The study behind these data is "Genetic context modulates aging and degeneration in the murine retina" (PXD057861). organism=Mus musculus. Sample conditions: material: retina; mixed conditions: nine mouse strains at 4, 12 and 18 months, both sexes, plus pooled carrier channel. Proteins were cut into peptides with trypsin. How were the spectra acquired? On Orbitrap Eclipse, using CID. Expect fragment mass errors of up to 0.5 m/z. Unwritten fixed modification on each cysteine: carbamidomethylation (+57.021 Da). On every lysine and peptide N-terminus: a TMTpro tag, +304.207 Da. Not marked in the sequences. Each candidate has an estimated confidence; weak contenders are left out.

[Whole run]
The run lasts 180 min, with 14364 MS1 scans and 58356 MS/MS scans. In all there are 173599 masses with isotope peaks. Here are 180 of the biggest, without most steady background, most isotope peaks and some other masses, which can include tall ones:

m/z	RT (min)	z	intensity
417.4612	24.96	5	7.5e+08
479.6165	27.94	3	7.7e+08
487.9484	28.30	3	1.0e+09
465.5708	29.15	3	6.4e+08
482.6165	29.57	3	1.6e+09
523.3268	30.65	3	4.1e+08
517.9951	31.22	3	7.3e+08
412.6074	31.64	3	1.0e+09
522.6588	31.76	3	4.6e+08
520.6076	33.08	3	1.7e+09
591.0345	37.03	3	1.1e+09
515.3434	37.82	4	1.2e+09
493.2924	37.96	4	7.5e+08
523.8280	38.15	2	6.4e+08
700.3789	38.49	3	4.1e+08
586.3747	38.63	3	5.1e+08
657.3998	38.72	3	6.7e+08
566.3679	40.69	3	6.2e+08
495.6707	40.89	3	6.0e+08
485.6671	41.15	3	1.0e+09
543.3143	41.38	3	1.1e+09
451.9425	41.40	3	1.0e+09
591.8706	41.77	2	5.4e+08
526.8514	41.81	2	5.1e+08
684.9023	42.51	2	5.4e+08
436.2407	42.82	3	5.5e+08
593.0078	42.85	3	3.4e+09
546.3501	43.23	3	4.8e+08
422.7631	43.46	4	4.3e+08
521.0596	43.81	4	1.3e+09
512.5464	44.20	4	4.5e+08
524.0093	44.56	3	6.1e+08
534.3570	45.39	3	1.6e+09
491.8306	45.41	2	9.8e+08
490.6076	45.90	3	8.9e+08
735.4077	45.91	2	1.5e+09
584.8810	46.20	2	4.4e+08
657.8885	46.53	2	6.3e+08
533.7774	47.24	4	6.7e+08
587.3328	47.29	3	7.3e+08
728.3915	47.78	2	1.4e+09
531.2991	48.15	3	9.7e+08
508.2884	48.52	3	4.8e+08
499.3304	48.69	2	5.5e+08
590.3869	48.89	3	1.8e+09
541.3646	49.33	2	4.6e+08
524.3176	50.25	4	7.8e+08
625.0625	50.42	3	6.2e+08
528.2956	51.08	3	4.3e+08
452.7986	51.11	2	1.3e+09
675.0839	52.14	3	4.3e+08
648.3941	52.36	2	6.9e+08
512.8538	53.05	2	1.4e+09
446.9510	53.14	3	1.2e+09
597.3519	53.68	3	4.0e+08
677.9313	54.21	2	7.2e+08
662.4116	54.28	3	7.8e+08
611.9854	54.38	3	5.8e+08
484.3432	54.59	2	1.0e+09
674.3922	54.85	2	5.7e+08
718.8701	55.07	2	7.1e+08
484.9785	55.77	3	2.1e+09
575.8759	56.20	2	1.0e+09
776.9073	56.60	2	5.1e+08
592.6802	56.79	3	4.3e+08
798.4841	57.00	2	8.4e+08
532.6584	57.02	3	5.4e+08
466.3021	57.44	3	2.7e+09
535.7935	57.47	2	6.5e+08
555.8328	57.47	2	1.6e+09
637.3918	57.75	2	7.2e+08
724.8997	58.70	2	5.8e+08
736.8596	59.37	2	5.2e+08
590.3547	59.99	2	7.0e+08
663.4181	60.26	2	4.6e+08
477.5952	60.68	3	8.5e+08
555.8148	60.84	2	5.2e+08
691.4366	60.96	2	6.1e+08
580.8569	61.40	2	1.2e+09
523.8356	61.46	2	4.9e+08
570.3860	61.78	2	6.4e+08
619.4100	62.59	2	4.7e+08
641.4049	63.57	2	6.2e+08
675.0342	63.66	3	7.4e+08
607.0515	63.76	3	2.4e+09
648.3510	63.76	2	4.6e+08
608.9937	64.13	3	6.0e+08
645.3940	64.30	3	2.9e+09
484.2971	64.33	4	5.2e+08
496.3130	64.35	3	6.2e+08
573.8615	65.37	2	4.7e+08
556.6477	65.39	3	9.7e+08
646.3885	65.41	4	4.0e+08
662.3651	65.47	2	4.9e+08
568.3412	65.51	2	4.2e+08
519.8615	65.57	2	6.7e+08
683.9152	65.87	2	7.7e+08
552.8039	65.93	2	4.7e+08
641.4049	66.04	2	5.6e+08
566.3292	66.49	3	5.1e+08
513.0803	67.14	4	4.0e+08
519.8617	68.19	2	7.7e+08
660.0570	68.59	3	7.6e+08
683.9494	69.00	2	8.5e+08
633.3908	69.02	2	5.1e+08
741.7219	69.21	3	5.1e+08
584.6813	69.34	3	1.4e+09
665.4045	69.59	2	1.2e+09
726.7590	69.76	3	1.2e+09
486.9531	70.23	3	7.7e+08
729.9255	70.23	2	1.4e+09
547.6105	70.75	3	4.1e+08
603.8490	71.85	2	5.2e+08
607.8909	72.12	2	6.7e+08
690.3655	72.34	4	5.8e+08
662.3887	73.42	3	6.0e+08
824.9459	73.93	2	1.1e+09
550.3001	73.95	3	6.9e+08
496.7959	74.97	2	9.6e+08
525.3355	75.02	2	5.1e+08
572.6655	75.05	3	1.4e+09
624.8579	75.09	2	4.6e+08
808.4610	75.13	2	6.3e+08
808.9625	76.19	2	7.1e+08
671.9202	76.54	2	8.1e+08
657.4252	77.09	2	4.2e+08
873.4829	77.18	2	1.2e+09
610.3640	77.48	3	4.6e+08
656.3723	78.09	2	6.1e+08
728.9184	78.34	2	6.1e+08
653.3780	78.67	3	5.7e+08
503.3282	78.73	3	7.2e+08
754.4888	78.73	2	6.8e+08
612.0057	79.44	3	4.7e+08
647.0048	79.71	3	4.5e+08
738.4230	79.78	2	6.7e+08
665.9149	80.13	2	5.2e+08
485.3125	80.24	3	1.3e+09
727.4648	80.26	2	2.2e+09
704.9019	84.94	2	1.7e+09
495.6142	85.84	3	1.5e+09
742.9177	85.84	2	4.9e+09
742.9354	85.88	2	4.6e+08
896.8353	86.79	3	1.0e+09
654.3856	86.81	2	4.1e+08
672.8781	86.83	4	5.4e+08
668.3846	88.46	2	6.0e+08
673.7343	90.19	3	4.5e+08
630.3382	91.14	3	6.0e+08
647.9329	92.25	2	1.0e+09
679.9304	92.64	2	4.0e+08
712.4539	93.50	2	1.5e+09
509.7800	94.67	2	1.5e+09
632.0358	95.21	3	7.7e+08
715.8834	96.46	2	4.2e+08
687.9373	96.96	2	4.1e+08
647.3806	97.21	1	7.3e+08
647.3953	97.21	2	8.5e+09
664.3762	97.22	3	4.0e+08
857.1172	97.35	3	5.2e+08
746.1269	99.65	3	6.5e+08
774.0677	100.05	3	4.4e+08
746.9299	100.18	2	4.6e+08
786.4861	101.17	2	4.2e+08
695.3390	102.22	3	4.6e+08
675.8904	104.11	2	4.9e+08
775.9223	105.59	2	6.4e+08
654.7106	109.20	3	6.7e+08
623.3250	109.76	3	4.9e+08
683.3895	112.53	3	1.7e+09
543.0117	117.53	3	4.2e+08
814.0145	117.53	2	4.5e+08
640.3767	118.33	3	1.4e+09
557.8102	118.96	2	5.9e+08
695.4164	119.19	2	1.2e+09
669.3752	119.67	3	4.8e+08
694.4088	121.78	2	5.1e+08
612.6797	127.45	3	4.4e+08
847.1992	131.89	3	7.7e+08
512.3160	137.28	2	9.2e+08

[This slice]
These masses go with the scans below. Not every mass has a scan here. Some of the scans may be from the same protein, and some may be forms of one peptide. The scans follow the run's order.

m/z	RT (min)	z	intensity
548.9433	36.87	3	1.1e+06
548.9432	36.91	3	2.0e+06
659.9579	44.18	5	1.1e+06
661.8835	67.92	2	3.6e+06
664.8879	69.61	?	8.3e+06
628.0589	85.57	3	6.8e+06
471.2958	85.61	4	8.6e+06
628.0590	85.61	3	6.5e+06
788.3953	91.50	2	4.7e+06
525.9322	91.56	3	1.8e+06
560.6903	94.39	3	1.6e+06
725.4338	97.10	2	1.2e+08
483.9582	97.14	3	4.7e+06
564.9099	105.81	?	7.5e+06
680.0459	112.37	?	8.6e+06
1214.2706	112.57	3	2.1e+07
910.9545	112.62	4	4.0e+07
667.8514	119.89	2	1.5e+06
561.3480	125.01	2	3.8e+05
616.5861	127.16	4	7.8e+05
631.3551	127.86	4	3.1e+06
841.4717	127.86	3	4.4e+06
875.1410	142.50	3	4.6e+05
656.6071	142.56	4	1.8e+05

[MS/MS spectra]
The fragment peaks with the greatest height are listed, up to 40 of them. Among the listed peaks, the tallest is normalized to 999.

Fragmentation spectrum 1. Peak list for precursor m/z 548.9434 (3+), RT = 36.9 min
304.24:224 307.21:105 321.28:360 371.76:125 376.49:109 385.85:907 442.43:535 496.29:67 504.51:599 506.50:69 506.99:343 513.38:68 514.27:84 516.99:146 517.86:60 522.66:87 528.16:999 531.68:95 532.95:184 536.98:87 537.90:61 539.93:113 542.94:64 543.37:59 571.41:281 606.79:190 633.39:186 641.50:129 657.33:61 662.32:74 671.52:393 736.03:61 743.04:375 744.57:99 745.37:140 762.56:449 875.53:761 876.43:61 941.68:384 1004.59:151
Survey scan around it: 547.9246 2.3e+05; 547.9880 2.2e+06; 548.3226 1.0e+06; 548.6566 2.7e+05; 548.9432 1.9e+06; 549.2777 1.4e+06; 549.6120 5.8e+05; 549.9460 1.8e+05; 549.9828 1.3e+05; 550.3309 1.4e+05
Candidate sequences:
- AQHELEEAEER	99%
Protein: Myosin-3 (Myh3, P13541)
Identified fragments:
304.24 224 y2+
307.21 105 none
321.28 360 b3++
371.76 125 none
376.49 109 b1+
385.85 907 b4++
442.43 535 b5++
496.29 67 none
504.51 599 b2+ or y4+
506.50 69 none
506.99 343 b6++
513.38 68 none
514.27 84 none
516.99 146 none
517.86 60 none
522.66 87 none
528.16 999 none
531.68 95 none
532.95 184 none
536.98 87 none
537.90 61 none
539.93 113 none
542.94 64 none
543.37 59 precursor-H2O+++
571.41 281 y9++ or b7++
606.79 190 b8++
633.39 186 y5+
641.50 129 b3+
657.33 61 none
662.32 74 none
671.52 393 b9++
736.03 61 b10++
743.04 375 none
744.57 99 none
745.37 140 none
762.56 449 y6+
875.53 761 y7+
876.43 61 y7+ M+1
941.68 384 none
1004.59 151 y8+

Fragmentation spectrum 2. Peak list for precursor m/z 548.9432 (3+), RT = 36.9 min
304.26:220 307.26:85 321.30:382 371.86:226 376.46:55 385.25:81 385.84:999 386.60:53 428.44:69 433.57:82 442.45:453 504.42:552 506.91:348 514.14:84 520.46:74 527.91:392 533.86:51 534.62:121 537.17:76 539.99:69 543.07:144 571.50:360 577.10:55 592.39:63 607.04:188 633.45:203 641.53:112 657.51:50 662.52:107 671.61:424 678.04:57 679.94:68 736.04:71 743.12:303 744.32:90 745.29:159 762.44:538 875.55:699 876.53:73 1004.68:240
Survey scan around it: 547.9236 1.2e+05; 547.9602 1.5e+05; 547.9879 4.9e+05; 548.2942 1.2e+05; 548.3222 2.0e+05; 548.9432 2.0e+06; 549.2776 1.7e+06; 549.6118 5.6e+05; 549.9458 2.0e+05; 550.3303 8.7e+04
The same precursor as scan 1 and at about the same time. Recurring here: scan 1's b8++, b9++, b10++, y2+, y5+, y6+, y7+ and y8+.
Candidate sequences:
- AQHELEEAEER	99%
Protein: Myosin-3 (Myh3, P13541)
Identified fragments:
304.26 220 y2+
307.26 85 none
321.30 382 b3++
371.86 226 none
376.46 55 b1+
385.25 81 none
385.84 999 b4++
386.60 53 none
428.44 69 none
433.57 82 b5-H2O++
442.45 453 b5++
504.42 552 y4+ or b2+
506.91 348 b6++
514.14 84 none
520.46 74 none
527.91 392 none
533.86 51 none
534.62 121 none
537.17 76 none
539.99 69 none
543.07 144 precursor-H2O+++
571.50 360 y9++ or b7++
577.10 55 none
592.39 63 none
607.04 188 b8++
633.45 203 y5+
641.53 112 b3+
657.51 50 none
662.52 107 b9-H2O++
671.61 424 b9++
678.04 57 none
679.94 68 none
736.04 71 b10++
743.12 303 none
744.32 90 none
745.29 159 none
762.44 538 y6+
875.55 699 y7+
876.53 73 y7+ M+1
1004.68 240 y8+

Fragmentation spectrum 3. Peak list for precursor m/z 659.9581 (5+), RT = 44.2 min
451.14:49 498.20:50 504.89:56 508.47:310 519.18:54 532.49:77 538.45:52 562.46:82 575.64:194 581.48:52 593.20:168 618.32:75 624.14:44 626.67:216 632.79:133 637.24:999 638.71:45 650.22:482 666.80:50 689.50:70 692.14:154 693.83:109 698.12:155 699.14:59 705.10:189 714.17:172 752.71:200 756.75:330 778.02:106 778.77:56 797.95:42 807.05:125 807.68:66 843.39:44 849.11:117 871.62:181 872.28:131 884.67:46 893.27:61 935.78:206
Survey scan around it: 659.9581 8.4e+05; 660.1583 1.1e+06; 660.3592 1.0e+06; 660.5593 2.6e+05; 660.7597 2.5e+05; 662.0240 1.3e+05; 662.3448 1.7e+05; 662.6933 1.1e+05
Candidate sequences:
- KQEEQMETEQQNKDEGK	99%
Protein: PC4 and SFRS1-interacting protein (Psip1, Q99JF8)
Identified fragments:
451.14 49 none
498.20 50 none
504.89 56 none
508.47 310 y2+
519.18 54 none
532.49 77 none
538.45 52 none
562.46 82 b4++ or y9+++
575.64 194 none
581.48 52 none
593.20 168 y5++
618.32 75 none
624.14 44 none
626.67 216 b5++
632.79 133 none
637.24 999 y3+
638.71 45 none
650.22 482 y6++
666.80 50 none
689.50 70 none
692.14 154 b6++
693.83 109 none
698.12 155 none
699.14 59 none
705.10 189 none
714.17 172 y7++
752.71 200 y4+
756.75 330 b7++
778.02 106 y8++
778.77 56 none
797.95 42 none
807.05 125 b8++
807.68 66 none
843.39 44 none
849.11 117 b13+++
871.62 181 b9++
872.28 131 none
884.67 46 none
893.27 61 y10++
935.78 206 b10++

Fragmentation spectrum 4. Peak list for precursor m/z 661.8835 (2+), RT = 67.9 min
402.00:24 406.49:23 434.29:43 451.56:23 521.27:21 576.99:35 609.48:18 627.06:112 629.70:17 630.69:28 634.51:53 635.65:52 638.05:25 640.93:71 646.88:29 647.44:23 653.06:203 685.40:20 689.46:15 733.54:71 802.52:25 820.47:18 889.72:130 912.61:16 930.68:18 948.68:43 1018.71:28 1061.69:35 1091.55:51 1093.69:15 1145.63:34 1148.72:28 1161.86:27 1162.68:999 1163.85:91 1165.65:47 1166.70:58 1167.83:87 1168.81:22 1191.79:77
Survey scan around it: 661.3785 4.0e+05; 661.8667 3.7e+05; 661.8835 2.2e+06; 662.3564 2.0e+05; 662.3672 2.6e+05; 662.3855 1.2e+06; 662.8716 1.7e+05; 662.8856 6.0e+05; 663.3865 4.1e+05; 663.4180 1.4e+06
Candidate sequences:
- ESIVSQLSR	99%
Protein: Myosin-3 (Myh3, P13541)
Identified fragments:
402.00 24 y7++
406.49 23 a1+
434.29 43 b1+
451.56 23 none
521.27 21 b2+
576.99 35 none
609.48 18 none
627.06 112 none
629.70 17 none
630.69 28 none
634.51 53 b3+
635.65 52 none
638.05 25 none
640.93 71 none
646.88 29 none
647.44 23 none
653.06 203 precursor-H2O++
685.40 20 none
689.46 15 none
733.54 71 b4+
802.52 25 none
820.47 18 b5+
889.72 130 y8+
912.61 16 none
930.68 18 b6-H2O+
948.68 43 b6+
1018.71 28 none
1061.69 35 b7+
1091.55 51 none
1093.69 15 none
1145.63 34 none
1148.72 28 b8+
1161.86 27 none
1162.68 999 none
1163.85 91 none
1165.65 47 none
1166.70 58 none
1167.83 87 none
1168.81 22 none
1191.79 77 none

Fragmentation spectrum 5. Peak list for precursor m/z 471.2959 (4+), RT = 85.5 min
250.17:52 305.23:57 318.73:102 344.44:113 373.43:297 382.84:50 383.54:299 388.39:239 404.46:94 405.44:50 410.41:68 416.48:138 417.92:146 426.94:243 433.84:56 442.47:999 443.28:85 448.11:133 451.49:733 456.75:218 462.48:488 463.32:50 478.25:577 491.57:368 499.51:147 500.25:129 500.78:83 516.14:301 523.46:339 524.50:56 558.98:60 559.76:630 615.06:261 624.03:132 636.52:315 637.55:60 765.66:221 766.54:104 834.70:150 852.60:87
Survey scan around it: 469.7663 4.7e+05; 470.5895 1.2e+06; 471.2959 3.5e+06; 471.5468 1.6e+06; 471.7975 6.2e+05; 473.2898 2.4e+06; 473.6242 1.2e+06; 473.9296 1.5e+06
Candidate sequences:
- AFLESFKK	99%
Protein: Peripherin-2 (Prph2, P15499)
Identified fragments:
250.17 52 none
305.23 57 none
318.73 102 none
344.44 113 none
373.43 297 y4+++
382.84 50 none
383.54 299 b4++
388.39 239 none
404.46 94 none
405.44 50 none
410.41 68 none
416.48 138 y5+++
417.92 146 b5-H2O++
426.94 243 b5++
433.84 56 none
442.47 999 y2++
443.28 85 none
448.11 133 none
451.49 733 y1+
456.75 218 none
462.48 488 none
463.32 50 none
478.25 577 none
491.57 368 b6-H2O++
499.51 147 none
500.25 129 b6++
500.78 83 none
516.14 301 y3++
523.46 339 b2+
524.50 56 b2+ M+1
558.98 60 none
559.76 630 y4++
615.06 261 y5-H2O++
624.03 132 y5++
636.52 315 b3+
637.55 60 b3+ M+1
765.66 221 b4+
766.54 104 b4+ M+1
834.70 150 none
852.60 87 b5+

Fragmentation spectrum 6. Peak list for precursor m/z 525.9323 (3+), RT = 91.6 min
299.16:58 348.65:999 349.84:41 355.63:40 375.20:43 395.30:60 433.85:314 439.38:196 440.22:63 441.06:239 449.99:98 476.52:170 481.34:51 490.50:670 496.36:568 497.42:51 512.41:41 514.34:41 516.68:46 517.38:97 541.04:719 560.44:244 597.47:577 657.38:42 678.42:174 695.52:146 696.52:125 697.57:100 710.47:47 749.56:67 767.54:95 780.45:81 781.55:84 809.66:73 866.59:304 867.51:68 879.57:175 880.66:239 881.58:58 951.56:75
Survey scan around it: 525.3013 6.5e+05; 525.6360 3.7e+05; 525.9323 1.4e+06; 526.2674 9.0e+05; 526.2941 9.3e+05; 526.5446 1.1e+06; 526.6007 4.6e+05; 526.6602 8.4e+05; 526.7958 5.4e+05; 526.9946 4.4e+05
Candidate sequences:
- MLEMGITGPEGH	99%
Protein: Dihydropyrimidinase-related protein 3 (Dpysl3, Q62188)
Identified fragments:
299.16 58 y6++
348.65 999 none
349.84 41 none
355.63 40 none
375.20 43 none
395.30 60 none
433.85 314 b5++
439.38 196 y4+
440.22 63 y4+ M+1
441.06 239 y9-H2O++
449.99 98 y9++
476.52 170 none
481.34 51 none
490.50 670 b6++
496.36 568 y5+
497.42 51 y5+ M+1
512.41 41 none
514.34 41 y10++
516.68 46 none
517.38 97 none
541.04 719 b7++
560.44 244 b8-H2O++
597.47 577 y6+
657.38 42 none
678.42 174 b3+
695.52 146 none
696.52 125 none
697.57 100 none
710.47 47 y7+
749.56 67 y8-H2O+
767.54 95 y8+
780.45 81 none
781.55 84 a4+
809.66 73 b4+
866.59 304 b5+
867.51 68 b5+ M+1
879.57 175 none
880.66 239 none
881.58 58 none
951.56 75 none

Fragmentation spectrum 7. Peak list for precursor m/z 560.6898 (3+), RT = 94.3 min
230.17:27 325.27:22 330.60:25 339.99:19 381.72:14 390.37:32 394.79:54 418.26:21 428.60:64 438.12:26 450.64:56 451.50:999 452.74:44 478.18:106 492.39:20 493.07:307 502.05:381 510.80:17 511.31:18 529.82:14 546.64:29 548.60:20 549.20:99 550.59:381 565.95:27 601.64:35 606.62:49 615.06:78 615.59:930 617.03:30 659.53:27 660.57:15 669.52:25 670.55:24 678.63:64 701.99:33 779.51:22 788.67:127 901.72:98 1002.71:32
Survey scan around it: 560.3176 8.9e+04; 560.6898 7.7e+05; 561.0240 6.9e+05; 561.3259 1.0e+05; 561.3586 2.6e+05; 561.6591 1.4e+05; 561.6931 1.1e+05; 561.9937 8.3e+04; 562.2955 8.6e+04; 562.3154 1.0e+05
Candidate sequences:
- IQLELTQVK	99%
Protein: Myosin-3 (Myh3, P13541)
Identified fragments:
230.17 27 none
325.27 22 none
330.60 25 none
339.99 19 none
381.72 14 none
390.37 32 none
394.79 54 none
418.26 21 none
428.60 64 none
438.12 26 y5-H2O++
450.64 56 none
451.50 999 y1+
452.74 44 none
478.18 106 none
492.39 20 none
493.07 307 b6-H2O++
502.05 381 b6++
510.80 17 none
511.31 18 none
529.82 14 none
546.64 29 b2+
548.60 20 none
549.20 99 none
550.59 381 y2+
565.95 27 b7++
601.64 35 none
606.62 49 b8-H2O++
615.06 78 none
615.59 930 b8++
617.03 30 none
659.53 27 b3+
660.57 15 none
669.52 25 none
670.55 24 none
678.63 64 y3+
701.99 33 none
779.51 22 y4+
788.67 127 b4+
901.72 98 b5+
1002.71 32 b6+

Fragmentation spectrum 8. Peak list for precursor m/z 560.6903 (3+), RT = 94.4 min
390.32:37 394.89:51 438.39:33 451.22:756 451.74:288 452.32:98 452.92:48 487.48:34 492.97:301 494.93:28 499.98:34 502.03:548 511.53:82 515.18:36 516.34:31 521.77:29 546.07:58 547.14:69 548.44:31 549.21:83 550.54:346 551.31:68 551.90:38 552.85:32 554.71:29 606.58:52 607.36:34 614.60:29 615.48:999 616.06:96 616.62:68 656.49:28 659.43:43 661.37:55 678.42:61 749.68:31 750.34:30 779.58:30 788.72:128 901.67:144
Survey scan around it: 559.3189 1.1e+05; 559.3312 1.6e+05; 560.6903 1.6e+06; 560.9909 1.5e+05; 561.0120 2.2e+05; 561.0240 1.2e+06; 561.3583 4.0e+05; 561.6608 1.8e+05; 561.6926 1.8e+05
Same precursor as scan 7 and at about the same time. Recurring here: scan 7's b4+, b5+, b6++, b8++, y1+, y2+, y3+ and y4+.
Candidate sequences:
- IQLELTQVK	99%
Protein: Myosin-3 (Myh3, P13541)
Identified fragments:
390.32 37 none
394.89 51 none
438.39 33 none
451.22 756 y1+
451.74 288 b5++
452.32 98 none
452.92 48 none
487.48 34 none
492.97 301 b6-H2O++
494.93 28 none
499.98 34 none
502.03 548 b6++
511.53 82 y6++
515.18 36 none
516.34 31 none
521.77 29 none
546.07 58 none
547.14 69 none
548.44 31 none
549.21 83 none
550.54 346 y2+
551.31 68 none
551.90 38 none
552.85 32 none
554.71 29 none
606.58 52 none
607.36 34 none
614.60 29 none
615.48 999 b8++
616.06 96 none
616.62 68 none
656.49 28 none
659.43 43 b3+
661.37 55 none
678.42 61 y3+
749.68 31 none
750.34 30 none
779.58 30 y4+
788.72 128 b4+
901.67 144 b5+

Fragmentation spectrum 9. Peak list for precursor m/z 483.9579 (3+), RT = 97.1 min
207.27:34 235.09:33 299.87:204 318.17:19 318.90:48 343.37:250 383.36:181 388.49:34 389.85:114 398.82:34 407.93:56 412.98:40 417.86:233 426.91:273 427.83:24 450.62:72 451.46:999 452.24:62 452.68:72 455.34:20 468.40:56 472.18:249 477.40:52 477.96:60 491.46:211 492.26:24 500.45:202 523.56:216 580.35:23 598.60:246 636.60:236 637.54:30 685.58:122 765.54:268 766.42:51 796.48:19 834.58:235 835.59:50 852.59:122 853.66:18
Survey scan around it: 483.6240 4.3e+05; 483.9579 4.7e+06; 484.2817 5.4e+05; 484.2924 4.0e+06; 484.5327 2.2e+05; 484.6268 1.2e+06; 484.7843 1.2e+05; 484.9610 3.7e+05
Against scan 5, the neutral mass is about 432.30 Da lighter. The peaks in common include scan 5's b2+, b3+, b4+, b4++, b5+, b5++, b6++ and y1+. Shifted by that mass, divided by the ion's charge: that scan's y3++ to 299.87 (y2++ here), y4++ to 343.37 (y3++ here), y5++ to 407.93 (y4++ here).
Candidate sequences:
- AFLESFK	98%
Protein: Peripherin-2 (Prph2, P15499)
Identified fragments:
207.27 34 none
235.09 33 none
299.87 204 y2++
318.17 19 none
318.90 48 none
343.37 250 y3++
383.36 181 b4++
388.49 34 none
389.85 114 none
398.82 34 none
407.93 56 y4++
412.98 40 none
417.86 233 b5-H2O++
426.91 273 b5++
427.83 24 none
450.62 72 none
451.46 999 y1+
452.24 62 none
452.68 72 none
455.34 20 none
468.40 56 none
472.18 249 none
477.40 52 none
477.96 60 none
491.46 211 b6-H2O++
492.26 24 none
500.45 202 b6++
523.56 216 b2+
580.35 23 none
598.60 246 y2+
636.60 236 b3+
637.54 30 b3+ M+1
685.58 122 y3+
765.54 268 b4+
766.42 51 b4+ M+1
796.48 19 none
834.58 235 b5-H2O+
835.59 50 b5-H2O+ M+1
852.59 122 b5+
853.66 18 b5+ M+1

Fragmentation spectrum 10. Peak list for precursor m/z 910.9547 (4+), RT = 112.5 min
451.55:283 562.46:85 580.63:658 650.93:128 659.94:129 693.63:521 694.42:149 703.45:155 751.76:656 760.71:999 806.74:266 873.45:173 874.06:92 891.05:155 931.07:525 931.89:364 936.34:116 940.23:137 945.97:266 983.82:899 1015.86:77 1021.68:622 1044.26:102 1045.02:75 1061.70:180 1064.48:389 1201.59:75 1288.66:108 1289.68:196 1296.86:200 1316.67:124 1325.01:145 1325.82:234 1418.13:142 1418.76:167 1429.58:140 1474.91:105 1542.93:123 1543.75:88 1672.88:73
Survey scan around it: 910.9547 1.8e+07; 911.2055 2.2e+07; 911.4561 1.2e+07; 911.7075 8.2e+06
Candidate sequences:
- YLHTALESVSNPEDPECESEGWLLEK	90%
Protein: Peripherin-2 (Prph2, P15499)
Identified fragments:
451.55 283 y1+
562.46 85 y2-H2O+
580.63 658 y2+
650.93 128 none
659.94 129 b9++
693.63 521 y3+
694.42 149 none
703.45 155 b10++
751.76 656 none
760.71 999 b11++
806.74 266 y4+
873.45 173 b13++
874.06 92 none
891.05 155 y12++
931.07 525 b14++
931.89 364 none
936.34 116 none
940.23 137 none
945.97 266 none
983.82 899 none
1015.86 77 none
1021.68 622 none
1044.26 102 b16++
1045.02 75 none
1061.70 180 y15++
1064.48 389 none
1201.59 75 b8-H2O+
1288.66 108 none
1289.68 196 none
1296.86 200 b20++
1316.67 124 none
1325.01 145 none
1325.82 234 none
1418.13 142 b22++
1418.76 167 none
1429.58 140 none
1474.91 105 b23++
1542.93 123 none
1543.75 88 none
1672.88 73 none

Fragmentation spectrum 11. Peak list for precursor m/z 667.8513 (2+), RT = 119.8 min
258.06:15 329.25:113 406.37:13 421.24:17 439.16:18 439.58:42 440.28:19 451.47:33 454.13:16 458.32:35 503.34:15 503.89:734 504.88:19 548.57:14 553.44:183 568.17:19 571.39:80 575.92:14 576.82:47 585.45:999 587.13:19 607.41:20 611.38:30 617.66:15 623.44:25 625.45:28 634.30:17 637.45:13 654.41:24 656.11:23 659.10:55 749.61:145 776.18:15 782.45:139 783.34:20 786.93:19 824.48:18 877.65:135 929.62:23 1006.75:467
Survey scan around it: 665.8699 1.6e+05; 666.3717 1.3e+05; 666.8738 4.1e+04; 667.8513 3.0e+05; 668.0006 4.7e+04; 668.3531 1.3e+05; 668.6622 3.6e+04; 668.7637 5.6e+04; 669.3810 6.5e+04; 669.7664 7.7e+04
Candidate sequences:
- TFPVQEYF	99%
Protein: ATP-dependent RNA helicase A (Dhx9, O70133)
Identified fragments:
258.06 15 none
329.25 113 y2+
406.37 13 none
421.24 17 none
439.16 18 none
439.58 42 none
440.28 19 none
451.47 33 none
454.13 16 none
458.32 35 y3+
503.34 15 none
503.89 734 none
504.88 19 none
548.57 14 none
553.44 183 b2+
568.17 19 none
571.39 80 none
575.92 14 none
576.82 47 none
585.45 999 none
587.13 19 none
607.41 20 none
611.38 30 none
617.66 15 none
623.44 25 none
625.45 28 none
634.30 17 none
637.45 13 none
654.41 24 none
656.11 23 none
659.10 55 precursor-H2O++
749.61 145 b4+
776.18 15 none
782.45 139 y6+
783.34 20 y6+ M+1
786.93 19 none
824.48 18 none
877.65 135 b5+
929.62 23 y7+
1006.75 467 b6+

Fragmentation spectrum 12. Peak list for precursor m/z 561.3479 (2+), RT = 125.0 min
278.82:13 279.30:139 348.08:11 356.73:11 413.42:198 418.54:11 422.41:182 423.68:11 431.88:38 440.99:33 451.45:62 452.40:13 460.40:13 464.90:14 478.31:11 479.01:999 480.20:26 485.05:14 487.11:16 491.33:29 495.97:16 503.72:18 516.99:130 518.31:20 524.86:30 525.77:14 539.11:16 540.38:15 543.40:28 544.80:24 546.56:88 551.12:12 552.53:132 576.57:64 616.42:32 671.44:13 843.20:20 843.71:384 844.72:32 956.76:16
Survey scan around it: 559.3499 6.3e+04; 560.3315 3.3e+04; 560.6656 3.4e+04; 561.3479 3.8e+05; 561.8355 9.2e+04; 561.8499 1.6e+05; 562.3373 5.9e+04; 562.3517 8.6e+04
Candidate sequences:
- LQPSIIF	85%
Protein: Outer mitochondrial transmembrane helix translocase (Atad1, Q9D5T0) (or a close relative)
Identified fragments:
278.82 13 none
279.30 139 y2+
348.08 11 none
356.73 11 none
413.42 198 none
418.54 11 none
422.41 182 none
423.68 11 none
431.88 38 none
440.99 33 none
451.45 62 none
452.40 13 none
460.40 13 none
464.90 14 none
478.31 11 none
479.01 999 none
480.20 26 none
485.05 14 none
487.11 16 none
491.33 29 none
495.97 16 none
503.72 18 none
516.99 130 none
518.31 20 a2+
524.86 30 none
525.77 14 none
539.11 16 none
540.38 15 none
543.40 28 none
544.80 24 none
546.56 88 b2+
551.12 12 none
552.53 132 precursor-H2O++
576.57 64 y5+
616.42 32 none
671.44 13 none
843.20 20 none
843.71 384 b5+
844.72 32 b5+ M+1
956.76 16 none

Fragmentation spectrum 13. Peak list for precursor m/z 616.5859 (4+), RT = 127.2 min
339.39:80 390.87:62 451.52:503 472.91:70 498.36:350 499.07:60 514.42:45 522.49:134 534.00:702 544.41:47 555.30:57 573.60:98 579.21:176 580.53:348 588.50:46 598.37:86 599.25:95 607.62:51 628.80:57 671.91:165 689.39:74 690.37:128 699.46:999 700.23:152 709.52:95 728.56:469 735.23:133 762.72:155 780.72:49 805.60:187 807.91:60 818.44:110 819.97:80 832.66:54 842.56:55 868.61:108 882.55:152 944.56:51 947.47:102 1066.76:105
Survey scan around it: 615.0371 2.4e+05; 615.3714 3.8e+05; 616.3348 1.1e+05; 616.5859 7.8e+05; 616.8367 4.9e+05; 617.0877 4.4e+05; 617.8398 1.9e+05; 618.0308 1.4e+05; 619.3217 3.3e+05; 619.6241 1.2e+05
Candidate sequences:
- FYLPGLAPVNFCAEEK	99%
Protein: Transmembrane 9 superfamily member 2 (Tm9sf2, P58021)
Identified fragments:
339.39 80 none
390.87 62 y4++
451.52 503 y1+
472.91 70 none
498.36 350 b6++
499.07 60 none
514.42 45 none
522.49 134 none
534.00 702 b7++
544.41 47 y6++
555.30 57 none
573.60 98 b8-H2O++
579.21 176 none
580.53 348 y2+
588.50 46 none
598.37 86 none
599.25 95 none
607.62 51 none
628.80 57 none
671.91 165 none
689.39 74 none
690.37 128 none
699.46 999 y9++
700.23 152 none
709.52 95 y3+
728.56 469 b3+
735.23 133 y10++
762.72 155 b11++
780.72 49 y4+
805.60 187 none
807.91 60 none
818.44 110 none
819.97 80 y12++
832.66 54 none
842.56 55 b12++
868.61 108 y13++
882.55 152 b5+
944.56 51 none
947.47 102 none
1066.76 105 b7+

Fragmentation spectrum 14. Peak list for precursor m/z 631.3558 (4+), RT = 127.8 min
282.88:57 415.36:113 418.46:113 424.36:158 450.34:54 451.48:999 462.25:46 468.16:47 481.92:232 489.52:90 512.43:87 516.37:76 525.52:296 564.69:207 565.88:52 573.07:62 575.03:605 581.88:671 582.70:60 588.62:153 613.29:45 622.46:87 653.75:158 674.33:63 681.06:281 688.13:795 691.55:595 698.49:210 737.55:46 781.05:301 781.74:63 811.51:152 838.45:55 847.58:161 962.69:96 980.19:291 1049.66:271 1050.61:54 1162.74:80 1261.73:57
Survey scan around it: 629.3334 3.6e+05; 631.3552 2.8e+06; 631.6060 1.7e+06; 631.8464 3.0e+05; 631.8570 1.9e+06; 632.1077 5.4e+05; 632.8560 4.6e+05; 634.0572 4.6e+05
Candidate sequences:
- IAVGSDSDLVIWDPDALK	99%
Protein: Dihydropyrimidinase-related protein 3 (Dpysl3, Q62188)
Identified fragments:
282.88 57 y2++
415.36 113 none
418.46 113 b1+
424.36 158 y5++ or b6++
450.34 54 none
451.48 999 y1+
462.25 46 none
468.16 47 none
481.92 232 y6++
489.52 90 b2+
512.43 87 none
516.37 76 none
525.52 296 b8++
564.69 207 y2+
565.88 52 y2+ M+1
573.07 62 b9-H2O++
575.03 605 y7++
581.88 671 b9++
582.70 60 none
588.62 153 b3+
613.29 45 none
622.46 87 b10-H2O++
653.75 158 none
674.33 63 none
681.06 281 y9++
688.13 795 b11++
691.55 595 none
698.49 210 none
737.55 46 y10++
781.05 301 b12++
781.74 63 none
811.51 152 none
838.45 55 none
847.58 161 b6+ or y5+
962.69 96 y6+
980.19 291 b16++
1049.66 271 b8+
1050.61 54 b8+ M+1
1162.74 80 b9+
1261.73 57 none

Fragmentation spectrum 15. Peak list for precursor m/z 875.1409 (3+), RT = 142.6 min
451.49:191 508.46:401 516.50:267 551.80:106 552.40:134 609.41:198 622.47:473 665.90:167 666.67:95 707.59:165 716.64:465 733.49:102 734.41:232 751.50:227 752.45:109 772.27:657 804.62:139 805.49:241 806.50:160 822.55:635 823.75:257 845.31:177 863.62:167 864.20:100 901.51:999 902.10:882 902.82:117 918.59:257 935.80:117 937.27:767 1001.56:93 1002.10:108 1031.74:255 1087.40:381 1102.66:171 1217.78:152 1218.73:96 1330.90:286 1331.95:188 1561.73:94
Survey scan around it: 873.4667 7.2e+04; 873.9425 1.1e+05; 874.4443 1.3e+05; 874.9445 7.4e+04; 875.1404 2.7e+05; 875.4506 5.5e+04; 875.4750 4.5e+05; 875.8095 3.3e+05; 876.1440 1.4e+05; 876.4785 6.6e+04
Candidate sequences:
- NLEQEIADLTEQIAENGK	99%
Protein: Myosin-3 (Myh3, P13541)
Identified fragments:
451.49 191 y1+
508.46 401 y2+
516.50 267 b6++
551.80 106 none
552.40 134 none
609.41 198 b8++
622.47 473 y3+
665.90 167 b9++
666.67 95 none
707.59 165 b10-H2O++
716.64 465 b10++
733.49 102 y4-H2O+
734.41 232 y4-NH3+
751.50 227 y4+
752.45 109 y4+ M+1
772.27 657 b11-H2O++
804.62 139 y5-H2O+
805.49 241 y5-NH3+
806.50 160 y5-NH3+ M+1
822.55 635 y5+
823.75 257 y5+ M+1
845.31 177 none
863.62 167 none
864.20 100 none
901.51 999 b13++ or b5-NH3+
902.10 882 none
902.82 117 none
918.59 257 none
935.80 117 none
937.27 767 b14++
1001.56 93 b15++
1002.10 108 none
1031.74 255 b6+
1087.40 381 b17++
1102.66 171 b7+
1217.78 152 b8+
1218.73 96 b8+ M+1
1330.90 286 b9+
1331.95 188 b9+ M+1
1561.73 94 none

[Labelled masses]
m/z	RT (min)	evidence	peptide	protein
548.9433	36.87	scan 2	AQHELEEAEER	Myh3
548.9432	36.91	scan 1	AQHELEEAEER	Myh3
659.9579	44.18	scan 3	KQEEQMETEQQNKDEGK	Psip1
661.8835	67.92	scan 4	ESIVSQLSR	Myh3
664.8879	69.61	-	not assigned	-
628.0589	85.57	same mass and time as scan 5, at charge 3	AFLESFKK	Prph2
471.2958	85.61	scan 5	AFLESFKK	Prph2
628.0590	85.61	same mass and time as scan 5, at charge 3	AFLESFKK	Prph2
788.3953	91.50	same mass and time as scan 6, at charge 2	MLEMGITGPEGH	Dpysl3
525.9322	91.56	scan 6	MLEMGITGPEGH	Dpysl3
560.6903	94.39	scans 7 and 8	IQLELTQVK	Myh3
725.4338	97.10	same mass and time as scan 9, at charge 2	AFLESFK	Prph2
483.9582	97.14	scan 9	AFLESFK	Prph2
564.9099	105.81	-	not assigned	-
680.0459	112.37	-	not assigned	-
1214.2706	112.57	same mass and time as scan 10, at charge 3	YLHTALESVSNPEDPECESEGWLLEK	Prph2
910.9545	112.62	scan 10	YLHTALESVSNPEDPECESEGWLLEK	Prph2
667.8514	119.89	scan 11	TFPVQEYF	Dhx9
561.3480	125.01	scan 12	LQPSIIF	Atad1 (or a close relative)
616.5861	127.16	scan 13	FYLPGLAPVNFCAEEK	Tm9sf2
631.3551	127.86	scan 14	IAVGSDSDLVIWDPDALK	Dpysl3
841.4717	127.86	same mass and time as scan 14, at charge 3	IAVGSDSDLVIWDPDALK	Dpysl3
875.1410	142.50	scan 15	NLEQEIADLTEQIAENGK	Myh3
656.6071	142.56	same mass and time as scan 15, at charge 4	NLEQEIADLTEQIAENGK	Myh3

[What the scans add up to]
- Scans 1, 2, 4, 7, 8 and 15: 4 peptides of Myosin-3 (Myh3, P13541). These scans cover residues 1296-1304, 1505-1522, 1562-1570 and 1900-1910 of its 1940 residues.
- Scans 5, 9 and 10: 3 peptides of Peripherin-2 (Prph2, P15499). These scans cover residues 285-310 and 318-325 of its 346 residues.
- Scans 6 and 14: 2 peptides of Dihydropyrimidinase-related protein 3 (Dpysl3, Q62188). These scans cover residues 212-223 and 401-418 of its 570 residues.